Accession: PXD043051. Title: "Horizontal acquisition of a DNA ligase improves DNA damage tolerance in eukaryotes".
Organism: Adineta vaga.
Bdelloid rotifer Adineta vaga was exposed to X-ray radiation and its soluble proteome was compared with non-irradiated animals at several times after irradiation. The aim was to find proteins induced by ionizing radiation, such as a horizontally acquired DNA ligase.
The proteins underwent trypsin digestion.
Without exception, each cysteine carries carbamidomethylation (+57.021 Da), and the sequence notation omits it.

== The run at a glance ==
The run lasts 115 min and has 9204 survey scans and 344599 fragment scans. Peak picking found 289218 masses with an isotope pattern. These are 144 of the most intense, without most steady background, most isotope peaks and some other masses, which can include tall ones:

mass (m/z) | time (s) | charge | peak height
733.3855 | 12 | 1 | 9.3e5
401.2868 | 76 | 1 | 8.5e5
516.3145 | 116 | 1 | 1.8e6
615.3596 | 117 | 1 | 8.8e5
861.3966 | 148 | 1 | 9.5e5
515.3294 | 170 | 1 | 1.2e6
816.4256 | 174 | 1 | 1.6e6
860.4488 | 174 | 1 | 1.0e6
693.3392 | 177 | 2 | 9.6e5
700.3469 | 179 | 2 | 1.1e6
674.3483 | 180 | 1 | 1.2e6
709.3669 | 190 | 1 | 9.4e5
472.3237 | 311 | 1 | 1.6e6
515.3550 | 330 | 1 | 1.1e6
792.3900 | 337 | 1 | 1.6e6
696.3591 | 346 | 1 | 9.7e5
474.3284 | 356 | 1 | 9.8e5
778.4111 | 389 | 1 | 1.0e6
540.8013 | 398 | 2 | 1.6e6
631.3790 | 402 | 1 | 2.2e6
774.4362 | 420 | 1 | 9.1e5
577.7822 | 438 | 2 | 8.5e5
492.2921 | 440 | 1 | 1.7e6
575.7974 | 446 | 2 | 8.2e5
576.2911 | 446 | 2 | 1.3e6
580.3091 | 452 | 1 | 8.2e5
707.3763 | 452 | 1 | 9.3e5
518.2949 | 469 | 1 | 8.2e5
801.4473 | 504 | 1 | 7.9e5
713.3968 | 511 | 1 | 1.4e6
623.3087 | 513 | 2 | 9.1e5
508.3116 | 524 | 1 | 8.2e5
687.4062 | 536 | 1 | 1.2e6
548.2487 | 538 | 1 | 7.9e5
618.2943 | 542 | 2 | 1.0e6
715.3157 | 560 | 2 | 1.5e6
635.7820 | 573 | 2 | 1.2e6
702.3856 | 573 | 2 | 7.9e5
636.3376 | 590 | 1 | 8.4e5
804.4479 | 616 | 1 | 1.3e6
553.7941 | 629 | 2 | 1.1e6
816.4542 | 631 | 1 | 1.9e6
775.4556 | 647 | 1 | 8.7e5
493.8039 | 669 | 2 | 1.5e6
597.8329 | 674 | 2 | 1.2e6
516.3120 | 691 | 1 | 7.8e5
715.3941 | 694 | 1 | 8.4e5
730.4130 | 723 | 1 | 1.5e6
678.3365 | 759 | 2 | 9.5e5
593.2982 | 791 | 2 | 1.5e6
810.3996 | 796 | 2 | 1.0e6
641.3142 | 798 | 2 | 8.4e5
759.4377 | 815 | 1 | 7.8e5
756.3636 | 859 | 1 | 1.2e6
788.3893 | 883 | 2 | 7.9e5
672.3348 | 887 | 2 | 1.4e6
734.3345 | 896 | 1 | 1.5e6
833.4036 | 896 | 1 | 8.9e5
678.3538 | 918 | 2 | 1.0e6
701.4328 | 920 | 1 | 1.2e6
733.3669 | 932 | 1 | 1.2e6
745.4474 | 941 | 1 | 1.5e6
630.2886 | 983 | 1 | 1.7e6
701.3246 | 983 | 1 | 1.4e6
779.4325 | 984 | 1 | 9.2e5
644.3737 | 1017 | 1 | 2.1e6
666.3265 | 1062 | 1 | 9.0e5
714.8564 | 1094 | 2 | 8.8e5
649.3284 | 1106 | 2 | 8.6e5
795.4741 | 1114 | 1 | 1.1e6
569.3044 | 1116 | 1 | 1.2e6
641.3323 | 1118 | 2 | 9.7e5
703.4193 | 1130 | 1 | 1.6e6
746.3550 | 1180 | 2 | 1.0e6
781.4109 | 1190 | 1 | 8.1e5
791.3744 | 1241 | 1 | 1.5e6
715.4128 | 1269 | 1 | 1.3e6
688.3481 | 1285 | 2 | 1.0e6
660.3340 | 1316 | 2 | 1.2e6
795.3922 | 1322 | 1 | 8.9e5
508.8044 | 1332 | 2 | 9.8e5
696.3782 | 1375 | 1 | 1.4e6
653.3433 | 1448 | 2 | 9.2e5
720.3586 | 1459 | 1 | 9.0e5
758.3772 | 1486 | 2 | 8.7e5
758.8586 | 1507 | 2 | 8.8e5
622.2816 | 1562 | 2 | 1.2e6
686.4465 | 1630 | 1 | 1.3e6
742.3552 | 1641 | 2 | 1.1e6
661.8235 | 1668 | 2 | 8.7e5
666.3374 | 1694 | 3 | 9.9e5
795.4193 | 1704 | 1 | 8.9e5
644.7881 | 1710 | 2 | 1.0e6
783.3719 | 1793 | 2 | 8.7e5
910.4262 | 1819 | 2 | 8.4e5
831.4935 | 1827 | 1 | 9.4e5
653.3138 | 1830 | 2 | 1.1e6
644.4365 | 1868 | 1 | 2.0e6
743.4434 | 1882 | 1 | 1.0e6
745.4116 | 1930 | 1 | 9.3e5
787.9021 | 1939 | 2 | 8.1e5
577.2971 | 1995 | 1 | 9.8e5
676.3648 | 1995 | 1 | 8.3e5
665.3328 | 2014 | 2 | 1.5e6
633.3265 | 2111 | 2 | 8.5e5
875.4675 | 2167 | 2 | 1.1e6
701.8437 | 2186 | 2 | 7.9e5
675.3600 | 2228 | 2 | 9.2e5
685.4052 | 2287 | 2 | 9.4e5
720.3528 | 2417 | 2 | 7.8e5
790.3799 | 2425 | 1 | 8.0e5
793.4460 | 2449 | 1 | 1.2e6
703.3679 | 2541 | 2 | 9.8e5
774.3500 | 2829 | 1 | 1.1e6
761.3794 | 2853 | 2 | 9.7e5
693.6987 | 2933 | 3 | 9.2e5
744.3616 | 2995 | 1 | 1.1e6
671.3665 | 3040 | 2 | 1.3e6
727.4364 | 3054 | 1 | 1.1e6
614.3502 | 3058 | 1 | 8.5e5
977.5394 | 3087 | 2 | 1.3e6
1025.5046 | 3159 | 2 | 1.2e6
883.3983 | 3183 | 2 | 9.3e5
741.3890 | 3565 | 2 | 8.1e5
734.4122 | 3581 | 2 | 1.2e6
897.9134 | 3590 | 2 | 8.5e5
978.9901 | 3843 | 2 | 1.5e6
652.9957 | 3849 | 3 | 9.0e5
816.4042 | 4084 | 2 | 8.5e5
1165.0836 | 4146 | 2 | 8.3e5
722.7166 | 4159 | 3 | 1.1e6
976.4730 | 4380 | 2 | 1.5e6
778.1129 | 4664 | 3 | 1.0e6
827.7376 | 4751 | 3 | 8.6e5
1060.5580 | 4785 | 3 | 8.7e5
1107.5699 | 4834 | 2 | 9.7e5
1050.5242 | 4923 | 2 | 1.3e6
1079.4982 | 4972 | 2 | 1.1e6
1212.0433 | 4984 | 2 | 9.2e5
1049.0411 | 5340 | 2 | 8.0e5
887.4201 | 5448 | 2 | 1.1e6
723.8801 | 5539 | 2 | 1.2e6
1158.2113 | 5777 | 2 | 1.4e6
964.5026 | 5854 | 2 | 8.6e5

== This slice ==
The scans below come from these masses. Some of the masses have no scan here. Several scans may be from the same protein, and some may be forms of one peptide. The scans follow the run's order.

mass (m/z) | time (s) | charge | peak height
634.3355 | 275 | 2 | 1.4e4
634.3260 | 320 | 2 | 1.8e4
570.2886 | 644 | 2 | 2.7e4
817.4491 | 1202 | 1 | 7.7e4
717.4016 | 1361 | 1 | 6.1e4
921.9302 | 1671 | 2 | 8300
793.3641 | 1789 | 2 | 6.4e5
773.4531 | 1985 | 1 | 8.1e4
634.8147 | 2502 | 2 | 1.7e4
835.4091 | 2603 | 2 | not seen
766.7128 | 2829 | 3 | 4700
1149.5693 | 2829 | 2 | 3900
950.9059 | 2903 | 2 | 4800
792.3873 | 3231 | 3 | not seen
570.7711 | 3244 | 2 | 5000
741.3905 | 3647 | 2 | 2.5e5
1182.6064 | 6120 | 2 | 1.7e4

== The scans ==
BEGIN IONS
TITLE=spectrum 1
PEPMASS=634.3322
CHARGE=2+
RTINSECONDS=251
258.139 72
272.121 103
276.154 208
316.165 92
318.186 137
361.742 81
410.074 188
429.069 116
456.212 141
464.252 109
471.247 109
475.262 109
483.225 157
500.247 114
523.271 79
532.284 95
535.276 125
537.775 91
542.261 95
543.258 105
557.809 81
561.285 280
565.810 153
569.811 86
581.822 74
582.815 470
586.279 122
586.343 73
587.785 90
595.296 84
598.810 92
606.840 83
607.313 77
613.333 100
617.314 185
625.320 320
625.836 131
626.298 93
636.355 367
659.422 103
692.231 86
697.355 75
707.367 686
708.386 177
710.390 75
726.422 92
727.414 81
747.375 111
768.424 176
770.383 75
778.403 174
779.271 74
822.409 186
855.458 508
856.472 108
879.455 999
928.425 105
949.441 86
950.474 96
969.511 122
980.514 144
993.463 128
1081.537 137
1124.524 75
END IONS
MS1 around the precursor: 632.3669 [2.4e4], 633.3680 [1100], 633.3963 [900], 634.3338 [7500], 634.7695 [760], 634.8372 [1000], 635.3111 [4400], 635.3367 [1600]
Peak labels: {"276.154": "y2", "483.225": "b5-NH3", "500.247": "b5", "542.261": "y4", "561.285": "b10 2+", "613.333": "b6", "625.320": "precursor-H2O 2+", "726.422": "b7", "768.424": "y6", "855.458": "b8", "879.455": "y7-H2O"}
Peptide call: KGNAEILEHEK
Match probability: 90%
Source protein: CWF21 domain-containing protein (BJG266_LOCUS13057, A0A818HC95, Adineta steineri)

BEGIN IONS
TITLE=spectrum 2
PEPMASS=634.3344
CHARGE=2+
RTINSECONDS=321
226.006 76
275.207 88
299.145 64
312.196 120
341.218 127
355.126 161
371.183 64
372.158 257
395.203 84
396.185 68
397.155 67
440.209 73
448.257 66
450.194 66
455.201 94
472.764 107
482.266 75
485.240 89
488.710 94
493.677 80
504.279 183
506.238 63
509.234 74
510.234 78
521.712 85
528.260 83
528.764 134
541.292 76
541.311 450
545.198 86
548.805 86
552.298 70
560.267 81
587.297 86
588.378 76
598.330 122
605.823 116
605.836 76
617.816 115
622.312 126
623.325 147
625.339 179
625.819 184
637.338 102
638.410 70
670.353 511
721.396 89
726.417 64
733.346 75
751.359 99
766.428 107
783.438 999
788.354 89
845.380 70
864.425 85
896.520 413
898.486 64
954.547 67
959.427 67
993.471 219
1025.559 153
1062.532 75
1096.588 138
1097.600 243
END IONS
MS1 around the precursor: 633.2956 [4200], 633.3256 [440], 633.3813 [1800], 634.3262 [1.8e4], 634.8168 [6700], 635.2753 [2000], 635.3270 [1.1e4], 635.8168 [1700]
Peak labels: {"275.207": "y2", "355.126": "b4-NH3", "372.158": "b4", "395.203": "internal HEK", "485.240": "b5", "504.279": "y8-H2O 2+", "509.234": "internal LEHE", "541.311": "y4", "548.805": "y9 2+", "598.330": "b6", "605.823": "y10 2+", "625.339": "precursor-H2O 2+", "625.819": "precursor-NH3 2+", "670.353": "y5", "783.438": "y6", "864.425": "b8", "896.520": "y7", "993.471": "b9", "1025.559": "y8", "1096.588": "y9"}
Peptide call: GNAEILEHEKK
Match probability: 99%
Source protein: CWF21 domain-containing protein (BJG266_LOCUS13057, A0A818HC95, Adineta steineri)

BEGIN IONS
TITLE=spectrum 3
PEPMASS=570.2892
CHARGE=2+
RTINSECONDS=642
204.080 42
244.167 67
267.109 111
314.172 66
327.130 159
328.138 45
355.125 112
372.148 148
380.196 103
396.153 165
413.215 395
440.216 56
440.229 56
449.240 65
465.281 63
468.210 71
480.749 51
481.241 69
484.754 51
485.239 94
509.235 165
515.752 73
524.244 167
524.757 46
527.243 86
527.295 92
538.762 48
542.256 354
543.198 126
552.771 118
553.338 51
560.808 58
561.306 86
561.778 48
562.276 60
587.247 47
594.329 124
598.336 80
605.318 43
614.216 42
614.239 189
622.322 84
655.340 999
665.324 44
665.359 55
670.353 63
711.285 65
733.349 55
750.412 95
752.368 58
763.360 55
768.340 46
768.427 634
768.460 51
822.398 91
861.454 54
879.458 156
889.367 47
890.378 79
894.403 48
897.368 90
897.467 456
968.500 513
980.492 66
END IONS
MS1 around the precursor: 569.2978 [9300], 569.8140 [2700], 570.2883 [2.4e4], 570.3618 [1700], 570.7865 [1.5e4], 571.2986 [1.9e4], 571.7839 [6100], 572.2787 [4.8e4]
Compared with scan 1, the neutral mass is about 128.09 Da lighter. The peaks in common include that scan's y4 and y6. Moved by the same mass: scan 1's b6 to 485.239 (b5 here).
Peak labels: {"267.109": "internal EH", "314.172": "internal AEI", "355.125": "b4-NH3", "372.148": "b4", "396.153": "internal EHE", "413.215": "y3", "440.229": "y7-H2O 2+", "449.240": "y7 2+", "468.210": "b5-NH3", "484.754": "y8 2+", "485.239": "b5", "509.235": "internal LEHE", "524.244": "y4-H2O", "542.256": "y4", "561.778": "precursor-NH3 2+", "562.276": "precursor-NH3 2+ iso1", "655.340": "y5", "750.412": "y6-H2O", "768.427": "y6", "879.458": "y7-H2O", "897.467": "y7", "968.500": "y8"}
Peptide call: GNAEILEHEK
Match probability: 99%
Source protein: CWF21 domain-containing protein (BJG266_LOCUS13057, A0A818HC95, Adineta steineri)
Another precursor seems to contribute: CSTGHAPWPK (2+), giving y2 244.167, y4 527.295, b5 543.198, y5 598.336, b6 614.239, b7 711.285, b8 897.368, y9 980.492

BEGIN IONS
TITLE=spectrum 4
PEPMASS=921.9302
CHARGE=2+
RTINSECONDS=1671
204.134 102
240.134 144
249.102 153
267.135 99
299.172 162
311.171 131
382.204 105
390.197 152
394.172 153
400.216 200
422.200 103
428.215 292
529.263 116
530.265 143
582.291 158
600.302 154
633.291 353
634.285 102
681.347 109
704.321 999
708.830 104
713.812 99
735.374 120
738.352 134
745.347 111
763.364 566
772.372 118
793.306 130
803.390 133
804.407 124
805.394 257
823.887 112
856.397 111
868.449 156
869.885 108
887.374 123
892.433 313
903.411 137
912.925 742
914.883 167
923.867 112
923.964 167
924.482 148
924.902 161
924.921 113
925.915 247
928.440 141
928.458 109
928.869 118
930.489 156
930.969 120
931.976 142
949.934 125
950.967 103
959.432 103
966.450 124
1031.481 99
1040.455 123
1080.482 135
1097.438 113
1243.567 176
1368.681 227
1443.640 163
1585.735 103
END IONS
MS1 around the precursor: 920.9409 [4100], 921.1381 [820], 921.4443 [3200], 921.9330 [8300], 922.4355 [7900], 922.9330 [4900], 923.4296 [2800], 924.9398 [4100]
Peak labels: no ion series assigned
Peptide call: not identified

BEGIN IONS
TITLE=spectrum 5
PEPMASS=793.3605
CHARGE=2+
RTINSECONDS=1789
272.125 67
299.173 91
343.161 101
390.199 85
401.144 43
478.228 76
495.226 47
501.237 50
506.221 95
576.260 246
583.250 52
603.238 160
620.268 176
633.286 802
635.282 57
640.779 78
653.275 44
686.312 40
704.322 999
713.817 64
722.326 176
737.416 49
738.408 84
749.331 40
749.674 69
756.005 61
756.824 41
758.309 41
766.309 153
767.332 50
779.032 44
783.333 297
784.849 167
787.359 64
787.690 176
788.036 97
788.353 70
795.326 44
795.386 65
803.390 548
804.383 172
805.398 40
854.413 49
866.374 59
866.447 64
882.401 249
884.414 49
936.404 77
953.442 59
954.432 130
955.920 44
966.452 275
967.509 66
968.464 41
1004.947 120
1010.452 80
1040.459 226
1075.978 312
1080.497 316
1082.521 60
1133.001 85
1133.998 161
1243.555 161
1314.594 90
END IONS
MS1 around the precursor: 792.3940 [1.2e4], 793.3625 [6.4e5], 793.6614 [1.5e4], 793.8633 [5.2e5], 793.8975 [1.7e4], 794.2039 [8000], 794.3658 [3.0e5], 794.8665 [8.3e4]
Peak labels: no ion series assigned
Peptide call: no confident match

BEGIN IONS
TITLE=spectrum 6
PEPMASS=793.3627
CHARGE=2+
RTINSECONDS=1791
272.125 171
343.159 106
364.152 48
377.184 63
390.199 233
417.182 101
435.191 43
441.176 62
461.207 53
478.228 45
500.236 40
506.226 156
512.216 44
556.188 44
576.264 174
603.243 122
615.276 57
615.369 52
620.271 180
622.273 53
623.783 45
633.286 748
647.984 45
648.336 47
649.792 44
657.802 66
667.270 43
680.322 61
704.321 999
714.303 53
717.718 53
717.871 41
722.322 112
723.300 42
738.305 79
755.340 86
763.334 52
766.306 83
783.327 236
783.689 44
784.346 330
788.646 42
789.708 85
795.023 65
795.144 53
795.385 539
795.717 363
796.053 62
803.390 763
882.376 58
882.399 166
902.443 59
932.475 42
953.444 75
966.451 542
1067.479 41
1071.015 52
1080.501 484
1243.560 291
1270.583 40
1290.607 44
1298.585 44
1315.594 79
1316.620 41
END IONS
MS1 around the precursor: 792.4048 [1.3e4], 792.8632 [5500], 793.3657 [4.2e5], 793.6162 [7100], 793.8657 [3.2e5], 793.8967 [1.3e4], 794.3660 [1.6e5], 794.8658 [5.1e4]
Peak labels: no ion series assigned
Peptide call: not identified

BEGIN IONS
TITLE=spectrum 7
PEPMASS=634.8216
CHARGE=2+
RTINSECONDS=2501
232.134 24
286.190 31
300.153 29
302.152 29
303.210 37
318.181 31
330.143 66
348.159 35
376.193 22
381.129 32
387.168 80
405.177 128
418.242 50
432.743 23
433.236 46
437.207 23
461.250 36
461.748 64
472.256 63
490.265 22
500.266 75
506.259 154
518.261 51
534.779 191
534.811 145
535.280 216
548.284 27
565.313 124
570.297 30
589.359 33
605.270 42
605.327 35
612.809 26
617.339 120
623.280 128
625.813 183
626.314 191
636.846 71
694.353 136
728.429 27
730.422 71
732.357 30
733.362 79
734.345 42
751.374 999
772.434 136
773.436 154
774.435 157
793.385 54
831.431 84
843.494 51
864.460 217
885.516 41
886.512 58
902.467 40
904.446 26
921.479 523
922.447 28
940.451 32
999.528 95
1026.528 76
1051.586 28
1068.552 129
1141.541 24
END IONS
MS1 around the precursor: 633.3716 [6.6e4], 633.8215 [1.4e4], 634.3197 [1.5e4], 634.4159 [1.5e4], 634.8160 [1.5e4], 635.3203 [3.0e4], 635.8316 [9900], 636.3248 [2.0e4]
Peak labels: {"286.190": "y2-NH3", "300.153": "internal IGE", "303.210": "y2", "318.181": "internal FGI", "330.143": "b3-H2O", "348.159": "b3", "376.193": "y6 2+", "387.168": "b4-H2O", "405.177": "b4", "418.242": "y3", "461.250": "y8 2+", "490.265": "a5", "518.261": "b5", "534.779": "y9 2+", "535.280": "y9 2+ iso1", "548.284": "y4-NH3", "565.313": "y4", "570.297": "y10 2+", "625.813": "precursor-H2O 2+", "626.314": "precursor-NH3 2+", "694.353": "y5", "733.362": "y6-H2O", "734.345": "y6-NH3", "751.374": "y6", "864.460": "y7", "904.446": "y8-NH3", "921.479": "y8", "1068.552": "y9"}
Peptide call: EAFGIGEFDRK
Match probability: 99%
Source protein: CWF21 domain-containing protein (BJG266_LOCUS13057, A0A818HC95, Adineta steineri)

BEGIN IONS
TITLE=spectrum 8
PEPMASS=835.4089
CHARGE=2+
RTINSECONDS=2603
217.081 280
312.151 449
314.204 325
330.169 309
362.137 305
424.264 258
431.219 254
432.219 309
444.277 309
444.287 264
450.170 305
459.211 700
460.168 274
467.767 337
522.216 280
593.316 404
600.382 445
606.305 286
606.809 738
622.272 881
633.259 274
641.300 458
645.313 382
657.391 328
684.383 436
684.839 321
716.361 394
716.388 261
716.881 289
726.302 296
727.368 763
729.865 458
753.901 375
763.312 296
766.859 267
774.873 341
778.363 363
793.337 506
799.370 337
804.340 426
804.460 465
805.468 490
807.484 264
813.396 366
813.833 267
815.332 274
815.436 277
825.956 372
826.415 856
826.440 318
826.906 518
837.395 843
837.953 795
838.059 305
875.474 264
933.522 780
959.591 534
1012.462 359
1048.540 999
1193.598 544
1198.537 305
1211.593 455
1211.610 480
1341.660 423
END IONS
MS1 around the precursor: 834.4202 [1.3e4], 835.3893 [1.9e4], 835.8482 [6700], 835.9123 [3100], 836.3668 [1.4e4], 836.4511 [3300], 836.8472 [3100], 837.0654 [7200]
Peak labels: {"217.081": "b2", "312.151": "b3-H2O", "330.169": "b3", "424.264": "internal GR(me)PV", "459.211": "b4", "600.382": "y5", "606.305": "y10 2+", "622.272": "b5", "727.368": "y12 2+", "804.460": "y7", "826.415": "precursor-H2O 2+", "826.906": "precursor-NH3 2+", "933.522": "y8", "1048.540": "y9", "1193.598": "y10-H2O", "1211.610": "y10"}
Peptide call: TDIEYDEFGR(me)PVSK
Match probability: 45%
Close rivals: TDIEYDEFGRPVSK(me) - 15%
Positional isomers that this scan does not fully resolve.
Source protein: CWF21 domain-containing protein (BJG266_LOCUS13057, A0A818HC95, Adineta steineri), if the peptide is right

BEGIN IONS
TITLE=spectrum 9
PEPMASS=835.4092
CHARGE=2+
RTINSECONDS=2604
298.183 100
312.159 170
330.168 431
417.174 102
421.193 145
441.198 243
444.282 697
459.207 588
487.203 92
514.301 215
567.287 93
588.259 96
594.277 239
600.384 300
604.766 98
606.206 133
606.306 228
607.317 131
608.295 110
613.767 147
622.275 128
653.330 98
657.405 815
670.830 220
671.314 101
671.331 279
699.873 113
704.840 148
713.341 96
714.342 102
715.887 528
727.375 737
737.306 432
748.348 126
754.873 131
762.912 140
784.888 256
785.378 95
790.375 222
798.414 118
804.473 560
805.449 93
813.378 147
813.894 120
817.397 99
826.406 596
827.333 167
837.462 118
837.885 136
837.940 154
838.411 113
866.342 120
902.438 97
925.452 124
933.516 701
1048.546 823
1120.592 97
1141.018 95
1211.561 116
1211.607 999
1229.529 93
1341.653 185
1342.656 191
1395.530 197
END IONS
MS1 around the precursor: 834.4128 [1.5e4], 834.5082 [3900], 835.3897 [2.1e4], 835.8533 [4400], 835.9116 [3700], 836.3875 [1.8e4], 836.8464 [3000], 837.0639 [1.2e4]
Peak labels: no ion series assigned
Peptide call: no reliable match

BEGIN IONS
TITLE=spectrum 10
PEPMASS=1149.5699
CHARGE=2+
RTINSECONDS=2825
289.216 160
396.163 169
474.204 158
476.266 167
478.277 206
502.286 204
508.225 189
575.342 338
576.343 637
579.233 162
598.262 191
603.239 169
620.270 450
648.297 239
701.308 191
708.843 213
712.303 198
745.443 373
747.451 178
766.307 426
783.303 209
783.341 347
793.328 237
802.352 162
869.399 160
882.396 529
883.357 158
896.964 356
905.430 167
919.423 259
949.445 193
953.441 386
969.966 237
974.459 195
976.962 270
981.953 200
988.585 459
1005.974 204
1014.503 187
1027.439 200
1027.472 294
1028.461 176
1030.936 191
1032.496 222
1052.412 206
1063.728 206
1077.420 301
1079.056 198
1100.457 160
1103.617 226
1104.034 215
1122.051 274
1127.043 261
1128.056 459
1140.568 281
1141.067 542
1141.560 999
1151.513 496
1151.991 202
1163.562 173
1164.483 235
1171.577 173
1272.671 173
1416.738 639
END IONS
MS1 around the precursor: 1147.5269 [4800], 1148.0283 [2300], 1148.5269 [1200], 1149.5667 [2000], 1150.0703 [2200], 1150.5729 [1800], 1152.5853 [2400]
Peak labels: {"476.266": "y4", "575.342": "y5", "603.239": "b6-NH3", "620.270": "b6", "745.443": "y7", "766.307": "b7-NH3", "783.341": "b7", "882.396": "b8", "896.964": "y18 2+", "953.441": "b9", "969.966": "y19-NH3 2+", "1140.568": "precursor-H2O 2+", "1141.067": "precursor-NH3 2+", "1141.560": "precursor-NH3 2+ iso1", "1164.483": "b12-H2O", "1416.738": "y15"}
Peptide call: AAEAYNYVAGGDGEGKGLVETVK
Match probability: 90%
Source protein: Uncharacterized protein (EDS130_LOCUS2209, A0A815GU32, Adineta ricciae)

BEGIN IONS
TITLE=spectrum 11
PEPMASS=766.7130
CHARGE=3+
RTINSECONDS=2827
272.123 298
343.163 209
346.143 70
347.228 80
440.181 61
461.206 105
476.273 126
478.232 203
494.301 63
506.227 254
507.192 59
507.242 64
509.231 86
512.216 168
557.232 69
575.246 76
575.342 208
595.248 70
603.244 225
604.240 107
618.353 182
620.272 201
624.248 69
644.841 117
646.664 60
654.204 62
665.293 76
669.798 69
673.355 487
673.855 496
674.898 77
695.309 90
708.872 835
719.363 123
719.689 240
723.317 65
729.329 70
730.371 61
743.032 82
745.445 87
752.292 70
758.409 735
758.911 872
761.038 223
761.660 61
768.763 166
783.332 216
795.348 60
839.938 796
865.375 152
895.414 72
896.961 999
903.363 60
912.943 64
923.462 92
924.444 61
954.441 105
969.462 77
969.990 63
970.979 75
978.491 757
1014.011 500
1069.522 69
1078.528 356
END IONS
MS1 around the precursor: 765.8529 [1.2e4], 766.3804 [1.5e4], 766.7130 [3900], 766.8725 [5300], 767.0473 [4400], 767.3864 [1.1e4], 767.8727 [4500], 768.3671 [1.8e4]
Same neutral mass as scan 10, at another charge and at about the same time. Shared peaks include that scan's b6, b7, y4, y5, y7 and y18 2+.
Peak labels: {"272.123": "b3", "343.163": "b4", "347.228": "y3", "476.273": "y4", "478.232": "a5", "506.227": "b5", "512.216": "internal AYNY", "575.342": "y5", "603.244": "b6-NH3", "620.272": "b6", "644.841": "y13 2+", "673.355": "y14 2+", "673.855": "y14 2+ iso1", "708.872": "y15 2+", "743.032": "y22 3+", "745.445": "y7", "758.409": "y16 2+", "758.911": "y16 2+ iso1", "761.038": "precursor-NH3 3+", "783.332": "b7", "839.938": "y17 2+", "865.375": "b8-NH3", "896.961": "y18 2+", "969.990": "y19-NH3 2+", "978.491": "y19 2+", "1014.011": "y20 2+", "1069.522": "y21-H2O 2+", "1078.528": "y21 2+"}
Peptide call: AAEAYNYVAGGDGEGKGLVETVK
Match probability: 99%
Source protein: Uncharacterized protein (EDS130_LOCUS2209, A0A815GU32, Adineta ricciae)

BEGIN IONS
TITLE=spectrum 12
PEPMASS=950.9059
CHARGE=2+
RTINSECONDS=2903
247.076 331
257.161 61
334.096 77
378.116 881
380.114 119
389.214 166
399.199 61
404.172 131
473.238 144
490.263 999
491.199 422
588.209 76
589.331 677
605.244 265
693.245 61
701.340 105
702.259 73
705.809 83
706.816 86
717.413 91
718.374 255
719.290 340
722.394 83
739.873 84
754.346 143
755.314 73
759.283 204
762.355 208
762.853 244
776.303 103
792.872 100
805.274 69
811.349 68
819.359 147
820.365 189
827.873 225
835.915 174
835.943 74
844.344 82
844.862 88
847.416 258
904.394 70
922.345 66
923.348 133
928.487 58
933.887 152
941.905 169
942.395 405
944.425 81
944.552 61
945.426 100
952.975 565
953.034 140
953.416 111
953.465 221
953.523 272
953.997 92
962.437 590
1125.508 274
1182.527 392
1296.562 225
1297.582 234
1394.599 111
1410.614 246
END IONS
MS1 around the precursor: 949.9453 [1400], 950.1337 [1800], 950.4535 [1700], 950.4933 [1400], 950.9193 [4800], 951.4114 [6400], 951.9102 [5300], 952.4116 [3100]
Peak labels: {"247.076": "b2", "257.161": "y2-H2O", "378.116": "b3", "389.214": "y3", "399.199": "internal LNNG", "473.238": "y4-NH3", "490.263": "y4", "491.199": "b4", "588.209": "b5-NH3", "589.331": "y5", "605.244": "b5", "701.340": "y6-NH3", "702.259": "b6-NH3", "705.809": "y12 2+", "718.374": "y6", "719.290": "b6", "759.283": "b7-NH3", "762.355": "y13 2+", "762.853": "y13 2+ iso1", "776.303": "b7", "819.359": "y14-NH3 2+", "827.873": "y14 2+", "847.416": "y7", "922.345": "b8-NH3", "941.905": "precursor-H2O 2+", "942.395": "precursor-NH3 2+", "944.425": "y8-H2O", "945.426": "y8-NH3", "962.437": "y8", "1125.508": "y9", "1182.527": "y10", "1296.562": "y11", "1410.614": "y12"}
Peptide call: DMMLNNGYDEEVTNQK
Match probability: 99%
Source protein: CWF21 domain-containing protein (BJG266_LOCUS13057, A0A818HC95, Adineta steineri)

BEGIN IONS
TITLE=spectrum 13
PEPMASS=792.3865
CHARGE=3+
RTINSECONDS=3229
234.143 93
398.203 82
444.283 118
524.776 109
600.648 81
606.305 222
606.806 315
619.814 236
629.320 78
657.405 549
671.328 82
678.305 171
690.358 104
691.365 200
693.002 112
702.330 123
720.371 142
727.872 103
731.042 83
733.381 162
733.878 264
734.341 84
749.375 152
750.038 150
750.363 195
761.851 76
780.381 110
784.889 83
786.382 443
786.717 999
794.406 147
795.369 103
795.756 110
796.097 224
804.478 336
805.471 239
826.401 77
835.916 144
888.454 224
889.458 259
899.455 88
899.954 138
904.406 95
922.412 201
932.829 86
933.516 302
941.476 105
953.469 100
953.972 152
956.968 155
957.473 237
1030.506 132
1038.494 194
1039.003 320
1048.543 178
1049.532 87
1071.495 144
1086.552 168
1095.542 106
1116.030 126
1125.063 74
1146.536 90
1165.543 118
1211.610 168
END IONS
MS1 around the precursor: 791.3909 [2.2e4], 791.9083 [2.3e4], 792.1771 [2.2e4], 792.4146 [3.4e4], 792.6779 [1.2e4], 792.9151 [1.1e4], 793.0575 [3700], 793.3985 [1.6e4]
Peak labels: {"234.143": "y2", "524.776": "y9 2+", "606.305": "y10 2+", "606.806": "y10 2+ iso1", "657.405": "y6", "749.375": "y19 3+", "784.889": "y13 2+", "786.382": "precursor-H2O 3+", "786.717": "precursor-NH3 3+", "804.478": "y7", "826.401": "y14-H2O 2+", "899.455": "y15 2+", "899.954": "y15 2+ iso1", "904.406": "b8-H2O", "922.412": "b8", "933.516": "y8", "956.968": "y16 2+", "957.473": "y16 2+ iso1", "1038.494": "y17 2+", "1039.003": "y17 2+ iso1", "1048.543": "y9", "1071.495": "b18 2+", "1146.536": "b10-H2O", "1211.610": "y10"}
Peptide call: EGIYDKTDIEYDEFGR(me)PVSK
Match probability: 60%
Source protein: CWF21 domain-containing protein (BJG266_LOCUS13057, A0A818HC95, Adineta steineri), if the peptide is right

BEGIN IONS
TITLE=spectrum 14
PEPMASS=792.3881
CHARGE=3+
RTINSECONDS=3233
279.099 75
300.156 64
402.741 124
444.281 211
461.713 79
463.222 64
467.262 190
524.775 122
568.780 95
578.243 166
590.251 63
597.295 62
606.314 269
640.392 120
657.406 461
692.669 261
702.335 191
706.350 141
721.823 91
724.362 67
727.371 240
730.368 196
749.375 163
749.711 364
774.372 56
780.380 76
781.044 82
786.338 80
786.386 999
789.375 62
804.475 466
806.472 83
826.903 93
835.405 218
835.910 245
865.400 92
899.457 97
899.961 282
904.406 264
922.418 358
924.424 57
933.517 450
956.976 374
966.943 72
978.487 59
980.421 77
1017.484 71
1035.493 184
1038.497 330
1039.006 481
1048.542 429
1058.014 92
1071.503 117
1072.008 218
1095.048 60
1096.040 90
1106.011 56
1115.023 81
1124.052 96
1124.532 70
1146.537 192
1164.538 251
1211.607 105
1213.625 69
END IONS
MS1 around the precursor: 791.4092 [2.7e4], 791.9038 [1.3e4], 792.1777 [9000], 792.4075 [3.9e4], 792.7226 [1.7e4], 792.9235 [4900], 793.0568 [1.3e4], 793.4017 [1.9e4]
Peak labels: {"279.099": "internal YD", "300.156": "b3", "402.741": "y7 2+", "461.713": "b8 2+", "463.222": "b4", "467.262": "y8 2+", "524.775": "y9 2+", "578.243": "b5", "597.295": "y10-H2O 2+", "606.314": "y10 2+", "657.406": "y6", "692.669": "y17 3+", "706.350": "b6", "721.823": "b12 2+", "727.371": "y12 2+", "730.368": "y18 3+", "749.375": "y19 3+", "749.711": "y19 3+ iso1", "786.338": "b13 2+", "786.386": "precursor-H2O 3+", "789.375": "b7-H2O", "804.475": "y7", "826.903": "y14-NH3 2+", "835.405": "y14 2+", "835.910": "y14 2+ iso1", "899.457": "y15 2+", "904.406": "b8-H2O", "922.418": "b8", "933.517": "y8", "956.976": "y16 2+", "1017.484": "b9-H2O", "1035.493": "b9", "1038.497": "y17 2+", "1039.006": "y17 2+ iso1", "1048.542": "y9", "1071.503": "b18 2+", "1072.008": "b18 2+ iso1", "1095.048": "y18 2+", "1106.011": "b19-H2O 2+", "1115.023": "b19 2+", "1146.537": "b10-H2O", "1164.538": "b10", "1211.607": "y10"}
Peptide call: EGIYDKTDIEYDEFGR(me)PVSK
Match probability: 65%
Source protein: CWF21 domain-containing protein (BJG266_LOCUS13057, A0A818HC95, Adineta steineri), if the peptide is right

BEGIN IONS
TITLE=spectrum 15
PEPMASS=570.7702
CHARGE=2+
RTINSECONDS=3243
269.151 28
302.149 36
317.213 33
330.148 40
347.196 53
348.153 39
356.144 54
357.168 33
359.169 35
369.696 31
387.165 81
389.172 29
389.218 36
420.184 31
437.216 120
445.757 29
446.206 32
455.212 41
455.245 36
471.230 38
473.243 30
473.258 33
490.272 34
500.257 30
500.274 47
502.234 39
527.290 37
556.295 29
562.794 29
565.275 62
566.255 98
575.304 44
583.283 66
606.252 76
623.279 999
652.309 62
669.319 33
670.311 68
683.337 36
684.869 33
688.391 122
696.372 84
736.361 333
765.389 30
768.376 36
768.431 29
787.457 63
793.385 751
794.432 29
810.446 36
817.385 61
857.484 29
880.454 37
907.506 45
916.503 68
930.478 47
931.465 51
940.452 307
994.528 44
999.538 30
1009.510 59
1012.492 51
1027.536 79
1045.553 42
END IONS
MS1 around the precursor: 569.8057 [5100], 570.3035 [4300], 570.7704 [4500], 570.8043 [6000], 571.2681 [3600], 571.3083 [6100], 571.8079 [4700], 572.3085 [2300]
Compared with scan 7, the neutral mass is about 128.10 Da lighter. Shared peaks include that scan's b3. Moved by the same mass: that scan's y4 to 437.216 (y3 here), y5 to 566.255 (y4 here), y6 to 623.279 (y5 here), y7 to 736.361 (y6 here), y8 to 793.385 (y7 here).
Peak labels: {"330.148": "b3-H2O", "348.153": "b3", "387.165": "b4-H2O", "389.218": "internal AFGI", "420.184": "y3-NH3", "437.216": "y3", "500.257": "b5-H2O", "566.255": "y4", "606.252": "y5-NH3", "623.279": "y5", "736.361": "y6", "793.385": "y7", "940.452": "y8"}
Peptide call: EAFGIGEFDR
Match probability: 99%
Source protein: CWF21 domain-containing protein (BJG266_LOCUS13057, A0A818HC95, Adineta steineri)

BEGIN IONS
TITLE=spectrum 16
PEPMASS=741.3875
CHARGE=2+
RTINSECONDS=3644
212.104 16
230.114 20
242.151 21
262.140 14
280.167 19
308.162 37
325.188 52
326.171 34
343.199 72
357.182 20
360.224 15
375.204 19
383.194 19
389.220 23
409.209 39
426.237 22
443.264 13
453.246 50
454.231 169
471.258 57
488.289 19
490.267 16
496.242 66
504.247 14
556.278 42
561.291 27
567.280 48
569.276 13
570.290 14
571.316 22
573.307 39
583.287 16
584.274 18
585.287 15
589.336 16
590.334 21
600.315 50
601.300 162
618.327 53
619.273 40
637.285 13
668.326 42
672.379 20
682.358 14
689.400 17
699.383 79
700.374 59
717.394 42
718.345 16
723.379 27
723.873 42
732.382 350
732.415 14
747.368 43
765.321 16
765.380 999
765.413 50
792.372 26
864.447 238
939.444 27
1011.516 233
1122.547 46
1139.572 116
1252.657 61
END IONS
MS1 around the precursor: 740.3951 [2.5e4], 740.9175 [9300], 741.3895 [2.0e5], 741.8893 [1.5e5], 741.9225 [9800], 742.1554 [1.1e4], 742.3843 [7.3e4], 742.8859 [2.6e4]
Peak labels: {"212.104": "b2-H2O", "230.114": "b2", "242.151": "internal LQ", "262.140": "y2", "325.188": "b3-H2O", "326.171": "b3-NH3", "343.199": "b3", "375.204": "internal QFV", "383.194": "y7 2+", "389.220": "internal LQF", "409.209": "y3", "443.264": "a4", "453.246": "b4-H2O", "454.231": "b4-NH3", "471.258": "b4", "488.289": "internal LQFV", "490.267": "internal TLQF", "496.242": "y4", "504.247": "internal PTASF", "561.291": "y10-H2O 2+", "567.280": "y5", "570.290": "y10 2+", "590.334": "a5", "600.315": "b5-H2O", "601.300": "b5-NH3", "618.327": "b5", "619.273": "internal PTASFD", "668.326": "y6", "689.400": "a6", "699.383": "b6-H2O", "700.374": "b6-NH3", "717.394": "b6", "732.382": "precursor-H2O 2+", "747.368": "y7-H2O", "765.380": "y7", "864.447": "y8", "1011.516": "y9", "1122.547": "y10-NH3", "1139.572": "y10", "1252.657": "y11"}
Peptide call: QTLQFVPTASFDK
Match probability: 75%

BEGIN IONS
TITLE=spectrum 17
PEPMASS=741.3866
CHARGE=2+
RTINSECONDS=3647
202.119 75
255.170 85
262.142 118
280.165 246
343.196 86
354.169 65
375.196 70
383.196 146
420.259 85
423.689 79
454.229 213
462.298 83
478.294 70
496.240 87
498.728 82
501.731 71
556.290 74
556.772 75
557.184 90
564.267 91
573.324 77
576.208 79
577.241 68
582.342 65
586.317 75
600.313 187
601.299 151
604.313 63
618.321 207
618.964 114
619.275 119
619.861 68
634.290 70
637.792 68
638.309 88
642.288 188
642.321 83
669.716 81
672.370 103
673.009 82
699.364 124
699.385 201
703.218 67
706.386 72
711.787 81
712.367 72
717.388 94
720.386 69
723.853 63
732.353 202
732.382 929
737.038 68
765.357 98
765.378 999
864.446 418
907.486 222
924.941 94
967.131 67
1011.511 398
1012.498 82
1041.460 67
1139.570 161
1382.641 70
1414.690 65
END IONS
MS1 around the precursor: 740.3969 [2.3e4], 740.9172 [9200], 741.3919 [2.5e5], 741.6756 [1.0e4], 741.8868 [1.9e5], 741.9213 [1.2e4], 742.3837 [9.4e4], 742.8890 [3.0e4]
Peak labels: {"202.119": "a2", "262.142": "y2", "343.196": "b3", "383.196": "y7 2+", "454.229": "b4-NH3", "496.240": "y4", "600.313": "b5-H2O", "601.299": "b5-NH3", "618.321": "b5", "619.275": "internal PTASFD", "699.385": "b6-H2O", "717.388": "b6", "732.382": "precursor-H2O 2+", "765.378": "y7", "864.446": "y8", "1011.511": "y9", "1139.570": "y10"}
Peptide call: QTLQFVPTASFDK
Match probability: 75%

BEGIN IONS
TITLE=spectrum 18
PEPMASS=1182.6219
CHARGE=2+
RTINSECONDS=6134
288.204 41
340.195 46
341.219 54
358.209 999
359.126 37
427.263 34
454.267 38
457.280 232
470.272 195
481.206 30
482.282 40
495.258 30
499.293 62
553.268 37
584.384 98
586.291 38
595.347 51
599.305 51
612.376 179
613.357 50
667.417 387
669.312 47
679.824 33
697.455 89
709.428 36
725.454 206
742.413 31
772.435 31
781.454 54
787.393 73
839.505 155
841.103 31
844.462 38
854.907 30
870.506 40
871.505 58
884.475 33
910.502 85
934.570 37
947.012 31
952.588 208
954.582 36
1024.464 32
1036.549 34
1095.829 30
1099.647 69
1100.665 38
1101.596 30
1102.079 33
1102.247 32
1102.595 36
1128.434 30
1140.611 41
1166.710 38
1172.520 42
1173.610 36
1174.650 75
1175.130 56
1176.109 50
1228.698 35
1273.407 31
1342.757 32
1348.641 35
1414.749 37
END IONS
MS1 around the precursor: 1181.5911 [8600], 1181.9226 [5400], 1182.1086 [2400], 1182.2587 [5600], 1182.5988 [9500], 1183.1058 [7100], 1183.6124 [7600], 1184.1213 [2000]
Peak labels: no ion series assigned
Peptide call: unidentified

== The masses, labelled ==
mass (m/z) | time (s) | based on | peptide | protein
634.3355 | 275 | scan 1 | KGNAEILEHEK | CWF21 domain-containing protein (A0A818HC95)
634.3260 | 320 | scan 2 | GNAEILEHEKK | CWF21 domain-containing protein (A0A818HC95)
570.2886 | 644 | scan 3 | GNAEILEHEK | CWF21 domain-containing protein (A0A818HC95)
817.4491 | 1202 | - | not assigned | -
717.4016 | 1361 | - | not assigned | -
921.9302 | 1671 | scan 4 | not assigned | -
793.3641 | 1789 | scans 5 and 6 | not assigned | -
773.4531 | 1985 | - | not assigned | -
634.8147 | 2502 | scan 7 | EAFGIGEFDRK | CWF21 domain-containing protein (A0A818HC95)
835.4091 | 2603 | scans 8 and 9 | TDIEYDEFGR(me)PVSK (only a guess) | CWF21 domain-containing protein (A0A818HC95), if the peptide is right
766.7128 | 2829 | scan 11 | AAEAYNYVAGGDGEGKGLVETVK | Uncharacterized protein (A0A815GU32)
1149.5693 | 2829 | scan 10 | AAEAYNYVAGGDGEGKGLVETVK | Uncharacterized protein (A0A815GU32)
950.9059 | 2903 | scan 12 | DMMLNNGYDEEVTNQK | CWF21 domain-containing protein (A0A818HC95)
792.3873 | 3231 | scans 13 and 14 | EGIYDKTDIEYDEFGR(me)PVSK (uncertain) | CWF21 domain-containing protein (A0A818HC95), if the peptide is right
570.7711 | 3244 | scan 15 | EAFGIGEFDR | CWF21 domain-containing protein (A0A818HC95)
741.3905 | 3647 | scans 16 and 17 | QTLQFVPTASFDK (uncertain) | -
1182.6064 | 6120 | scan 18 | not assigned | -

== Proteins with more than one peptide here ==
- Scans 1, 2, 3, 7, 12 and 15: 6 peptides of CWF21 domain-containing protein (BJG266_LOCUS13057, A0A818HC95, Adineta steineri). These scans cover residues 51-62, 74-89 and 138-148 of its 255 residues. Scans 8, 13 and 14 may belong here too.